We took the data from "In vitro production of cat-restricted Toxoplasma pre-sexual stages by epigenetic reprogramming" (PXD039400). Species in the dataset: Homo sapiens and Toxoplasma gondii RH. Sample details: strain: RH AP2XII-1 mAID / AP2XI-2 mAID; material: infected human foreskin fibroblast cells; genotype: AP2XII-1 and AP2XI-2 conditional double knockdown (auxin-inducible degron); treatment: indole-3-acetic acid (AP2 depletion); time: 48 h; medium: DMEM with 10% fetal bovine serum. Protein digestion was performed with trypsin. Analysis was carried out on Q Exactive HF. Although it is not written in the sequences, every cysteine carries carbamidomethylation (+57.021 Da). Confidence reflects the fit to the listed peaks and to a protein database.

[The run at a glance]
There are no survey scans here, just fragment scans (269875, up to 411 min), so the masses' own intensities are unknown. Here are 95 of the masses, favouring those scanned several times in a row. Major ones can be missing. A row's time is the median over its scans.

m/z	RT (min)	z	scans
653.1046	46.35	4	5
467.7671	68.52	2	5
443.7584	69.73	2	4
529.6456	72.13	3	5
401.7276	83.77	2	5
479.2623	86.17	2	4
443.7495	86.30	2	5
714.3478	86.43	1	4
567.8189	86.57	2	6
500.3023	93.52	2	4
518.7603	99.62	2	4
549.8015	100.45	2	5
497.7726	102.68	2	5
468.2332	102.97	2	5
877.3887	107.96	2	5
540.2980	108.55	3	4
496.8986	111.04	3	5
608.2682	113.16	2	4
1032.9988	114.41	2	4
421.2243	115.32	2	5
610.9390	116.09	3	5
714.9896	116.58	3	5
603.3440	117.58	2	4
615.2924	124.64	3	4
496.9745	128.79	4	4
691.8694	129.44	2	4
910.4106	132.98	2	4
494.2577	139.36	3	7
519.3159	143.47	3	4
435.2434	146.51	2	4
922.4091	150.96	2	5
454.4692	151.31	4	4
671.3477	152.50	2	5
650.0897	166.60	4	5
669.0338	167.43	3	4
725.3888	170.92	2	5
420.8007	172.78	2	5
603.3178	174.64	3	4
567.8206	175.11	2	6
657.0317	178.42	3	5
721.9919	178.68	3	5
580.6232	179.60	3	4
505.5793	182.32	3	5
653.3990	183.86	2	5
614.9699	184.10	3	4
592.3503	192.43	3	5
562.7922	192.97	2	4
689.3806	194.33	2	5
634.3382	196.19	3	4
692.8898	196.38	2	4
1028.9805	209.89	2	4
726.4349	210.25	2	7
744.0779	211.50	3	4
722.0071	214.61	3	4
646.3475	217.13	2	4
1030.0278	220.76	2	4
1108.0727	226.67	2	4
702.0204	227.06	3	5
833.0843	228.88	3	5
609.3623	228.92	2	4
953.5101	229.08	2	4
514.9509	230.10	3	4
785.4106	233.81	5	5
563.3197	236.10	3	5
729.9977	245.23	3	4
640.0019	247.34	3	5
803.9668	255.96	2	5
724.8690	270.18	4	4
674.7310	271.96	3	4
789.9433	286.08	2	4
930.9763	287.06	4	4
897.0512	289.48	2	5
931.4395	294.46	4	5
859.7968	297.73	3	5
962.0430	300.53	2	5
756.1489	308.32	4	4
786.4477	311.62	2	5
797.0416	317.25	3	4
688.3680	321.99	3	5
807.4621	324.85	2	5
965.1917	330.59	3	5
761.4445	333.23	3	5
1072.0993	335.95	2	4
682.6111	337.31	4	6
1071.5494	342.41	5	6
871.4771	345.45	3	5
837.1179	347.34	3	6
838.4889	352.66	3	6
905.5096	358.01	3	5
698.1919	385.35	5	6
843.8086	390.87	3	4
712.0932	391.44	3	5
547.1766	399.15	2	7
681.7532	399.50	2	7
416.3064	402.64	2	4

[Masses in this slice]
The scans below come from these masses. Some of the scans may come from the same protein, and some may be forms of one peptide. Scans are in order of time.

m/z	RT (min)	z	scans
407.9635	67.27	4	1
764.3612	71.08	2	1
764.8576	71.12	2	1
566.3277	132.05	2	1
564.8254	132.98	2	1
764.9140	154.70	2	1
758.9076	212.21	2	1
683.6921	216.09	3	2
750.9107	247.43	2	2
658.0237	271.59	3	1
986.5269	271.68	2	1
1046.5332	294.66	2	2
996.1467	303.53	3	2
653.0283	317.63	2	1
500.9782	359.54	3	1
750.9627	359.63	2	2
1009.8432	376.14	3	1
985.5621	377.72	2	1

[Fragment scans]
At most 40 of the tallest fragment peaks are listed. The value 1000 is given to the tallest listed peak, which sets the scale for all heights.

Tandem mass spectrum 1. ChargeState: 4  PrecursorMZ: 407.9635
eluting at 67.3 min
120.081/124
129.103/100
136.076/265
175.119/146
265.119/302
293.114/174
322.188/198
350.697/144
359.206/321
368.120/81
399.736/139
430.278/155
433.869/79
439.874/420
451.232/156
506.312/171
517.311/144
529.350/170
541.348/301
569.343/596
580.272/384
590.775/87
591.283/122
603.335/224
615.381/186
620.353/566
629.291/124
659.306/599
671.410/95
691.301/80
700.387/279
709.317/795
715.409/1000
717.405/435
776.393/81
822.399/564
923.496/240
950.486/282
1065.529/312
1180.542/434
Assigned peaks:
175.119  y1 +R
322.188  y2 +F
451.232  y3 +E
580.272  y4 +E
709.317  y5 +E
822.399  y6 +L
950.486  y7 +K
1065.529  y8 +D
1180.542  y9 +D
590.775  y9++
659.306  y10++ +H
439.874  y10+++
691.301  y5-H2O
368.120  int(HDD)
120.081  F immonium
Peptide: IVVHDDKLEEEFR
Conf.: 99%
Source protein: Vesicle-fusing ATPase (BN1205_009910, B9PVD8, Toxoplasma gondii)

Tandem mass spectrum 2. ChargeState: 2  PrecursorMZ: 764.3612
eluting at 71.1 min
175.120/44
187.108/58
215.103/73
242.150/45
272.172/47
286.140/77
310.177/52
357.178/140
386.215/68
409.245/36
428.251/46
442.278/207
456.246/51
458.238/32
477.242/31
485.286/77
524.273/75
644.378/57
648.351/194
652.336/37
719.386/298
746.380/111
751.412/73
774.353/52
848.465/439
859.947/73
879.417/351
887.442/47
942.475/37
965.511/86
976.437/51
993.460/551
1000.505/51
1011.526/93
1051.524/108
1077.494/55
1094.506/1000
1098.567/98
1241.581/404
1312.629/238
Assigned peaks:
175.120  y1 +R
272.172  y2 +P
386.215  y3 +N
485.286  y4 +V
648.351  y5 +Y
719.386  y6 +A
879.417  y7 +C
993.460  y8 +N
1094.506  y9 +T
1241.581  y10 +F
215.103  b2 +DV
286.140  b3 +A
976.437  y8-NH3
187.108  a2
Peptide: DVAFTNCAYVNPR selected as M+1
Conf.: 99%
Source protein: Vesicle-fusing ATPase (BN1205_009910, B9PVD8, Toxoplasma gondii)

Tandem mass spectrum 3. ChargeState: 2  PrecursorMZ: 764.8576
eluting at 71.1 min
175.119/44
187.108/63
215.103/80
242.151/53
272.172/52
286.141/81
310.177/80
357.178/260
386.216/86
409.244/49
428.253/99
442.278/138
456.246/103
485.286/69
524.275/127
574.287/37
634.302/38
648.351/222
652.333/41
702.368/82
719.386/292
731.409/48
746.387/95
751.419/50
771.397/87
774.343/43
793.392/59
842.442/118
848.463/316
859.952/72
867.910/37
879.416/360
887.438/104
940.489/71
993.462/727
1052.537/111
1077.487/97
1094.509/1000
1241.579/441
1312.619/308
Assigned peaks:
175.119  y1 +R
272.172  y2 +P
386.216  y3 +N
485.286  y4 +V
648.351  y5 +Y
719.386  y6 +A
879.416  y7 +C
993.462  y8 +N
1094.509  y9 +T
1241.579  y10 +F
1312.619  y11 +A
215.103  b2 +DV
286.141  b3 +A
1077.487  y9-NH3
187.108  a2
Peptide: DVAFTNCAYVNPR selected as M+2
Conf.: 99%
Source protein: Vesicle-fusing ATPase (BN1205_009910, B9PVD8, Toxoplasma gondii)

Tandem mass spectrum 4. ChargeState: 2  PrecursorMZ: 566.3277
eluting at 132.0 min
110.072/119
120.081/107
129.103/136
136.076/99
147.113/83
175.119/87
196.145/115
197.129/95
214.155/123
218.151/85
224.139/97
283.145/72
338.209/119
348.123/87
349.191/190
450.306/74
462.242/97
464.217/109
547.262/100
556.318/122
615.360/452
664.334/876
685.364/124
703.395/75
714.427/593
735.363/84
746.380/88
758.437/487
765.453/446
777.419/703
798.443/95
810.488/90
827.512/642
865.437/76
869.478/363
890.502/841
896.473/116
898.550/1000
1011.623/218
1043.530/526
Assigned peaks:
147.113  y1 +K
218.151  y2 +A
349.191  y3 +M
464.217  y4 +D
664.334  y6 +VT
777.419  y7 +L
890.502  y8 +L
129.103  y1-H2O
224.139  b2-H2O
338.209  b3-NH3
450.306  b4-H2O
765.453  b7-H2O
214.155  a2
348.123  int(TDM)
Peptide: QLLLVTDMAK
Conf.: 99%
Source protein: Vesicle-fusing ATPase (BN1205_009910, B9PVD8, Toxoplasma gondii)

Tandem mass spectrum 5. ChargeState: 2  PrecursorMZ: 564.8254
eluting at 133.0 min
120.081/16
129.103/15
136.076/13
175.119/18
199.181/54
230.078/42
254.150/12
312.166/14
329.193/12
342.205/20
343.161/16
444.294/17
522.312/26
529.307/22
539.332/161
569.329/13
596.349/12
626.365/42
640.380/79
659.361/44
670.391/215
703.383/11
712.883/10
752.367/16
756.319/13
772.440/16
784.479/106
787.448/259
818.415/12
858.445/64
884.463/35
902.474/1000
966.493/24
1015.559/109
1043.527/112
Assigned peaks:
175.119  y1 +R
329.193  y3 +GP
539.332  y5 +PI
640.380  y6 +T
787.448  y7 +F
902.474  y8 +D
1015.559  y9 +I
342.205  b3 +LID
312.166  y3-NH3
884.463  y8-H2O
199.181  a2
120.081  F immonium
Peptide: LIDFTPIGPR
Conf.: 99%
Source protein: Vesicle-fusing ATPase (BN1205_009910, B9PVD8, Toxoplasma gondii)

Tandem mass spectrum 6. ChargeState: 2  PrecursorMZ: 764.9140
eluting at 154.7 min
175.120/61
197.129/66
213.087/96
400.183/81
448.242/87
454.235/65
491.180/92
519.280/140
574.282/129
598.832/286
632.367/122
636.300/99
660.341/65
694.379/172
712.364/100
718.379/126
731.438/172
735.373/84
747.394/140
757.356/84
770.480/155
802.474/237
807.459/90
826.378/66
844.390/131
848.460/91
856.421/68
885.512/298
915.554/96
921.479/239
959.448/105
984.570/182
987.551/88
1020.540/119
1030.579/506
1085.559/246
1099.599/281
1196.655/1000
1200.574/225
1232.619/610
Assigned peaks:
448.242  y4
519.280  y5 +A
632.367  y6 +L
731.438  y7 +V
802.474  y8 +A
915.554  y9 +L
1030.579  y10 +D
400.183  b4
Peptide: LGNDVDLAVLAAETK
Conf.: 99%
Source protein: Vesicle-fusing ATPase (BN1205_009910, B9PVD8, Toxoplasma gondii)

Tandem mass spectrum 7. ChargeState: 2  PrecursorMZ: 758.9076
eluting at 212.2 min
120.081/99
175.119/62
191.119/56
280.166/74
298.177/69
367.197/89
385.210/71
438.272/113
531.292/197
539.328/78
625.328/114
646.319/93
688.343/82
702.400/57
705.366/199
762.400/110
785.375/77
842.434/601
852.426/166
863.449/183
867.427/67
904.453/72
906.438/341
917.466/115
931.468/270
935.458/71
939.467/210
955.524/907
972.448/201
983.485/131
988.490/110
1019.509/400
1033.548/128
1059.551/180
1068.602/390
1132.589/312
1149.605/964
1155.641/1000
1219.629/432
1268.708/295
Assigned peaks:
175.119  y1 +R
531.292  y4 +NIE
646.319  y5 +D
906.438  y7 +M(+15.99)I
1219.629  y10 +SLL
298.177  b3 +SPL
385.210  b4 +S
842.434  y7-CH4SO
955.524  y8-CH4SO
1068.602  y9-CH4SO
1155.641  y10-CH4SO
280.166  b3-H2O
367.197  b4-H2O
Peptide: SPLSLLM(+15.99)IDNIER
Conf.: 99%
Source protein: Vesicle-fusing ATPase (BN1205_009910, B9PVD8, Toxoplasma gondii)

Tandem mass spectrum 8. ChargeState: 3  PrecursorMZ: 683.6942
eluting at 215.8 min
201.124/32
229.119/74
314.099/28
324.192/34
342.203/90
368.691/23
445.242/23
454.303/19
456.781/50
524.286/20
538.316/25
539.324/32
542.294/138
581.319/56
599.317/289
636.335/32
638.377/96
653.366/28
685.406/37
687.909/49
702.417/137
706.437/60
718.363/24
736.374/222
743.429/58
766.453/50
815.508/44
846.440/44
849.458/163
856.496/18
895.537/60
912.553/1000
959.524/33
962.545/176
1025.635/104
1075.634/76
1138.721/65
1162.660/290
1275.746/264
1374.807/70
Assigned peaks:
445.242  y5
542.294  y6 +P
599.317  y7 +G
736.374  y8 +H
368.691  y8++
849.458  y9 +L
962.545  y10 +L
1075.634  y11 +I
538.316  y11++
1162.660  y12 +S
1275.746  y13 +L
638.377  y13++
1374.807  y14 +V
687.909  y14++
524.286  y6-H2O
718.363  y8-H2O
743.429  y15-NH3++
314.099  b3-H2O
201.124  int(LS)
Peptide: DSENTQVLSILLHGPPGSGK
Conf.: 99%
Source protein: Vesicle-fusing ATPase (BN1205_009910, B9PVD8, Toxoplasma gondii)
Further peaks fit a co-eluting peptide: EVLLPITNLNLK [z=2] - b2 229.119, b3 342.203, y6 702.417, y8 912.553, y9 1025.635, y10 1138.721

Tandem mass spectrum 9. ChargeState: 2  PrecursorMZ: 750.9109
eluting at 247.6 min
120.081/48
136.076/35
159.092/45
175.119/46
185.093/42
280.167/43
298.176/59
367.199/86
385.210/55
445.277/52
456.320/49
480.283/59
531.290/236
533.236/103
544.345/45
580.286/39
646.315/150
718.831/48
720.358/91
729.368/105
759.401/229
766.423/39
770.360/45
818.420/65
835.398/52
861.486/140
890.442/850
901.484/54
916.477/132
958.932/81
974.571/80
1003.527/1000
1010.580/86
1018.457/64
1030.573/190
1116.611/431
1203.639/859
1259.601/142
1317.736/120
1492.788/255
Against scan 7, the neutral mass is about 15.99 Da lighter. The peaks in common include scan 7's b3, b4, y1, y4 and y5. Shifted by that mass: scan 7's y7 to 890.442, y10 to 1203.639.
Assigned peaks:
175.119  y1 +R
531.290  y4 +NIE
646.315  y5 +D
759.401  y6 +I
890.442  y7 +M
1003.527  y8 +L
1116.611  y9 +L
1203.639  y10 +S
185.093  b2 +SP
298.176  b3 +L
385.210  b4 +S
280.167  b3-H2O
367.199  b4-H2O
480.283  b5-H2O
Peptide: SPLSLLMIDNIER
Conf.: 99%
Source protein: Vesicle-fusing ATPase (BN1205_009910, B9PVD8, Toxoplasma gondii)
Further peaks fit a co-eluting peptide: IQHSITAQDHQPTPDSCIISMVVGQLK [z=4] - y4 445.277, y5 544.345, y8 861.486, y9 974.571

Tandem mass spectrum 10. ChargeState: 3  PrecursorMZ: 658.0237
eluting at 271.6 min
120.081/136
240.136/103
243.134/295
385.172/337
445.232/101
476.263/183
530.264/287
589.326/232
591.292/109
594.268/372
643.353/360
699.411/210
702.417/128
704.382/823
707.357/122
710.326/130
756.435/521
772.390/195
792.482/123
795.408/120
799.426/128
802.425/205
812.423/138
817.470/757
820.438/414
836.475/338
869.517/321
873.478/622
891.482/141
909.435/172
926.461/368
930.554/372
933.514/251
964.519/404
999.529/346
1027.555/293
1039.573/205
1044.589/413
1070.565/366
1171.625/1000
Assigned peaks:
594.268  y5
707.357  y6 +I
820.438  y7 +L
933.514  y8 +L
812.423  b8
926.461  b9 +N
643.353  y6-CH4SO
756.435  y7-CH4SO
802.425  y7-H2O
909.435  b9-NH3
Peptide: IDGVEALNNILLIGM(+15.99)TNR
Conf.: 90%
Source protein: Vesicle-fusing ATPase (BN1205_009910, B9PVD8, Toxoplasma gondii)

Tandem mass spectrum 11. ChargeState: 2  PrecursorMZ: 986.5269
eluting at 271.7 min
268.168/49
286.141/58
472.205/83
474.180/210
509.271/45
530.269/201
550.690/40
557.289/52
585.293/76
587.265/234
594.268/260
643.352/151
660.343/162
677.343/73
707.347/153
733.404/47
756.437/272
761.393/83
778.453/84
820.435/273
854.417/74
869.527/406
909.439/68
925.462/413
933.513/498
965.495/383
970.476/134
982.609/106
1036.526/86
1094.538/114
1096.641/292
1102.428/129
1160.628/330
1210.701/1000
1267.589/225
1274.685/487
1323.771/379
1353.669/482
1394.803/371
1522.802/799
Same neutral mass as scan 10, in a different charge state and at about the same time. The peaks in common include scan 10's y5, y6, y7 and y8.
Assigned peaks:
594.268  y5
707.347  y6 +I
820.435  y7 +L
933.513  y8 +L
1160.628  y10 +NI
1274.685  y11 +N
286.141  b3 +IDG
585.293  b6 +VEA
530.269  y5-CH4SO
643.352  y6-CH4SO
756.437  y7-CH4SO
982.609  y9-CH4SO
1096.641  y10-CH4SO
1323.771  y12-CH4SO
1394.803  y13-CH4SO
909.439  b9-NH3
557.289  a6
Peptide: IDGVEALNNILLIGM(+15.99)TNR
Conf.: 90%
Source protein: Vesicle-fusing ATPase (BN1205_009910, B9PVD8, Toxoplasma gondii)

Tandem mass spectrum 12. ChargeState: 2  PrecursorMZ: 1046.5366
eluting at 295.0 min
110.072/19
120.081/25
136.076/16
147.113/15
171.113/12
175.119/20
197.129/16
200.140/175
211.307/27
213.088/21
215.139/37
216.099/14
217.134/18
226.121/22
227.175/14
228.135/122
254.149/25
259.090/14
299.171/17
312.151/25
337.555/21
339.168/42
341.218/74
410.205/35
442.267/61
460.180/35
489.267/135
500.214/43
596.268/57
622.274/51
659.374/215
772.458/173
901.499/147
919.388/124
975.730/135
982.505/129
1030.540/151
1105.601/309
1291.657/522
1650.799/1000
Assigned peaks:
147.113  y1 +K
489.267  y5
659.374  y7 +GI
772.458  y8 +L
901.499  y9 +E
1030.540  y10 +E
1291.657  y12 +NF
1650.799  y15 +PDF
228.135  b2 +NI
341.218  b3 +L
442.267  b4 +T
200.140  a2
171.113  int(LG)
197.129  int(LT-H2O)
213.088  int(PD)
215.139  int(LT)
227.175  int(IL)
120.081  F immonium
Peptide: NILTPDFNFEELGIGGLDK
Conf.: 99%
Source protein: Vesicle-fusing ATPase (BN1205_009910, B9PVD8, Toxoplasma gondii)

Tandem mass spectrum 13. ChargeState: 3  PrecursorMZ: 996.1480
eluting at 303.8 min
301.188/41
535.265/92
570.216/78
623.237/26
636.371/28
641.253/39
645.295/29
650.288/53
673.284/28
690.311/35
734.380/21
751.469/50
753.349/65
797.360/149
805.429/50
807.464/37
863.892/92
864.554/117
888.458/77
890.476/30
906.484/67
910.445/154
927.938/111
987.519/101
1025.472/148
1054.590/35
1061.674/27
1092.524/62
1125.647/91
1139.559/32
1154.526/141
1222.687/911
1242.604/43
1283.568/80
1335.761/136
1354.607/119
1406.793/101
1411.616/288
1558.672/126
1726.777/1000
Assigned peaks:
535.265  y4
650.288  y5 +D
797.360  y6 +F
910.445  y7 +L
1025.472  y8 +D
1154.526  y9 +E
1283.568  y10 +E
1354.607  y11 +A
1411.616  y12 +G
1558.672  y13 +F
1726.777  y15 +PA
863.892  y15++
927.938  y16++ +K
1092.524  y19++ +TEV
690.311  b6
673.284  b6-NH3
Peptide: LDFENALTEVKPAFGAEEDLFDSCLR
Conf.: 99%
Source protein: Vesicle-fusing ATPase (BN1205_009910, B9PVD8, Toxoplasma gondii)
Further peaks fit a co-eluting peptide: QNSQEALPAFSALFATVAK [z=2] - y6 636.371, y10 1054.590, y12 1222.687, y13 1335.761

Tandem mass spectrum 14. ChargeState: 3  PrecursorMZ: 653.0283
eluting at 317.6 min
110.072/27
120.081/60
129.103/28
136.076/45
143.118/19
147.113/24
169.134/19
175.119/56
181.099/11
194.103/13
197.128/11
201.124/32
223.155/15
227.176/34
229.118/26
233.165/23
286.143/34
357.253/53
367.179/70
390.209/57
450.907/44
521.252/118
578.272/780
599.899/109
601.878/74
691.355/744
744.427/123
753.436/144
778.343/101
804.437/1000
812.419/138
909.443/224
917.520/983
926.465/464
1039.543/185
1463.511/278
Assigned peaks:
175.119  y1 +R
390.209  y3 +TN
521.252  y4 +M
578.272  y5 +G
691.355  y6 +I
804.437  y7 +L
917.520  y8 +L
229.118  b2 +ID
286.143  b3 +G
812.419  b8
926.465  b9 +N
1039.543  b10 +I
909.443  b9-NH3
201.124  a2
227.176  int(IL)
Peptide: IDGVEALNNILLIGMTNR selected as M+1
Conf.: 99%
Source protein: Vesicle-fusing ATPase (BN1205_009910, B9PVD8, Toxoplasma gondii)

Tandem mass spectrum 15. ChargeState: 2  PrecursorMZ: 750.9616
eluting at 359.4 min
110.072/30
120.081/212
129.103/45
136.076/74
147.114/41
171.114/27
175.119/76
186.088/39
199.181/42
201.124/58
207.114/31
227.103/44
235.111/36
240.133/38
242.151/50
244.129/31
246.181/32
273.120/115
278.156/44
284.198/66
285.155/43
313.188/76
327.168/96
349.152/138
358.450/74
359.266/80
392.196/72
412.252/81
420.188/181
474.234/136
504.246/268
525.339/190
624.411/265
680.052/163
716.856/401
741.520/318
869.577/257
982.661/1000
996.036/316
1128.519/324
Assigned peaks:
147.114  y1 +K
246.181  y2 +V
359.266  y3 +L
741.520  y7
869.577  y8 +Q
982.661  y9 +L
235.111  b2 +FS
349.152  b3 +N
420.188  b4 +A
129.103  y1-H2O
207.114  a2
171.114  int(AV)
186.088  int(NA)
242.151  int(LQ)
273.120  int(SNA)
284.198  int(AVL)
285.155  int(NAV)
313.188  int(LQA)
412.252  int(AVLQ)
120.081  F immonium
Peptide: FSNAVLQALVVLVK
Conf.: 99%
Source protein: Vesicle-fusing ATPase (BN1205_009910, B9PVD8, Toxoplasma gondii)

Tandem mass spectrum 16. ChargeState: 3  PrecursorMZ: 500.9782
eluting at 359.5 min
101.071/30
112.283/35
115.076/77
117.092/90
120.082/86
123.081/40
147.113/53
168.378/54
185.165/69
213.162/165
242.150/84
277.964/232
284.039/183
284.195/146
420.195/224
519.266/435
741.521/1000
The same neutral mass as scan 15, in a different charge state and at about the same time. The peaks in common include scan 15's b4, y1 and y7.
Assigned peaks:
147.113  y1 +K
741.521  y7
420.195  b4
519.266  b5 +V
185.165  int(VL-CO)
213.162  int(VL)
242.150  int(LQ)
284.195  int(AVL)
101.071  Q immonium
120.082  F immonium
Peptide: FSNAVLQALVVLVK
Conf.: 90%
Source protein: Vesicle-fusing ATPase (BN1205_009910, B9PVD8, Toxoplasma gondii)

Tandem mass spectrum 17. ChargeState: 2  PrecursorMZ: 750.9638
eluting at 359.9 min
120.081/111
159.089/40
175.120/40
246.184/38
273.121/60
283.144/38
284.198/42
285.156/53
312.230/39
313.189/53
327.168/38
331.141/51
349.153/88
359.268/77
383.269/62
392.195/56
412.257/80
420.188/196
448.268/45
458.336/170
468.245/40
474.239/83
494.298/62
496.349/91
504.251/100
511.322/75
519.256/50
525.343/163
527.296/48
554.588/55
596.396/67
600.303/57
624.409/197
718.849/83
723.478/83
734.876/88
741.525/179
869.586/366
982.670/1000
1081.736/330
The same neutral mass as scan 16, at another charge and at about the same time. Recurring here: that scan's b4, b5 and y7.
Assigned peaks:
246.184  y2 +VK
359.268  y3 +L
458.336  y4 +V
741.525  y7 +ALV
869.586  y8 +Q
982.670  y9 +L
1081.736  y10 +V
349.153  b3 +FSN
420.188  b4 +A
519.256  b5 +V
331.141  b3-H2O
392.195  a4
273.121  int(SNA)
284.198  int(AVL)
285.156  int(NAV)
312.230  int(LVV)
313.189  int(LQA)
383.269  int(ALVV)
412.257  int(AVLQ)
120.081  F immonium
Peptide: FSNAVLQALVVLVK
Conf.: 99%
Source protein: Vesicle-fusing ATPase (BN1205_009910, B9PVD8, Toxoplasma gondii)

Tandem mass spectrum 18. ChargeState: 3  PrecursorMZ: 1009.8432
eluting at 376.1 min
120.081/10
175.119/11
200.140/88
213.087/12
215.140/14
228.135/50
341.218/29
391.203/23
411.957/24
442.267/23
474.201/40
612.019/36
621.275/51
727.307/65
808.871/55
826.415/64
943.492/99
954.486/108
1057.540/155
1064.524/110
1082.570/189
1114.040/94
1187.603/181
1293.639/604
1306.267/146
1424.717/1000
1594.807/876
Relative to scan 12, the neutral mass is about 935.45 Da heavier. Shared peaks include scan 12's b2, b3 and b4. Shifted by that mass: that scan's y1 to 1082.570 (y8 here), y5 to 1424.717 (y12 here), y7 to 1594.807 (y14 here).
Assigned peaks:
175.119  y1 +R
954.486  y7
1082.570  y8 +K
1424.717  y12
1594.807  y14 +GI
1114.040  y19++
1187.603  y20++ +F
1293.639  y22++ +PD
228.135  b2 +NI
341.218  b3 +L
442.267  b4 +T
200.140  a2
213.087  int(PD)
215.140  int(LT)
474.201  int(PDFN)
120.081  F immonium
Peptide: NILTPDFNFEELGIGGLDKEFNEIFR
Conf.: 90%
Source protein: Vesicle-fusing ATPase (BN1205_009910, B9PVD8, Toxoplasma gondii)

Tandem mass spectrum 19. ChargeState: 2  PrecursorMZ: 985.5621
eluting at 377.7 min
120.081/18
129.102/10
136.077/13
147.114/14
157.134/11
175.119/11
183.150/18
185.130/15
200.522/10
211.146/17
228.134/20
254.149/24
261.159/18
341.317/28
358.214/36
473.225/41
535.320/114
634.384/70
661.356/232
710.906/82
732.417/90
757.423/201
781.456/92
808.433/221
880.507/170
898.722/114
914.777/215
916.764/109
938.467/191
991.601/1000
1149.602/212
Assigned peaks: none made
Peptide: no reliable match

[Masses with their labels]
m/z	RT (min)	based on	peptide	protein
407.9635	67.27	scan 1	IVVHDDKLEEEFR	Vesicle-fusing ATPase (B9PVD8)
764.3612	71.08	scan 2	DVAFTNCAYVNPR selected as M+1	Vesicle-fusing ATPase (B9PVD8)
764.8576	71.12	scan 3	DVAFTNCAYVNPR selected as M+2	Vesicle-fusing ATPase (B9PVD8)
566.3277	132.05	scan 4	QLLLVTDMAK	Vesicle-fusing ATPase (B9PVD8)
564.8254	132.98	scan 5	LIDFTPIGPR	Vesicle-fusing ATPase (B9PVD8)
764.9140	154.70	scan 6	LGNDVDLAVLAAETK	Vesicle-fusing ATPase (B9PVD8)
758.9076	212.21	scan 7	SPLSLLM(+15.99)IDNIER	Vesicle-fusing ATPase (B9PVD8)
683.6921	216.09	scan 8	DSENTQVLSILLHGPPGSGK	Vesicle-fusing ATPase (B9PVD8)
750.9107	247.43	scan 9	SPLSLLMIDNIER	Vesicle-fusing ATPase (B9PVD8)
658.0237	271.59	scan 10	IDGVEALNNILLIGM(+15.99)TNR	Vesicle-fusing ATPase (B9PVD8)
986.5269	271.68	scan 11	IDGVEALNNILLIGM(+15.99)TNR	Vesicle-fusing ATPase (B9PVD8)
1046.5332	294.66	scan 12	NILTPDFNFEELGIGGLDK	Vesicle-fusing ATPase (B9PVD8)
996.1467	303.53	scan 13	LDFENALTEVKPAFGAEEDLFDSCLR	Vesicle-fusing ATPase (B9PVD8)
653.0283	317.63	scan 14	IDGVEALNNILLIGMTNR selected as M+1	Vesicle-fusing ATPase (B9PVD8)
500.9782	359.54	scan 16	FSNAVLQALVVLVK	Vesicle-fusing ATPase (B9PVD8)
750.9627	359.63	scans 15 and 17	FSNAVLQALVVLVK	Vesicle-fusing ATPase (B9PVD8)
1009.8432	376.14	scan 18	NILTPDFNFEELGIGGLDKEFNEIFR	Vesicle-fusing ATPase (B9PVD8)
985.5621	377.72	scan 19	unassigned	-

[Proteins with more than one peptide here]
- Scans 1, 2, 3, 4, 5, 6, 7, 8, 9, 10, 11, 12, 13, 14, 15, 16, 17 and 18: 12 peptides of Vesicle-fusing ATPase (BN1205_009910, B9PVD8, Toxoplasma gondii). These scans cover residues 14-26, 120-132, 209-234, 360-377, 422-436, 478-503, 529-548, 594-630 and 711-720 of its 751 residues.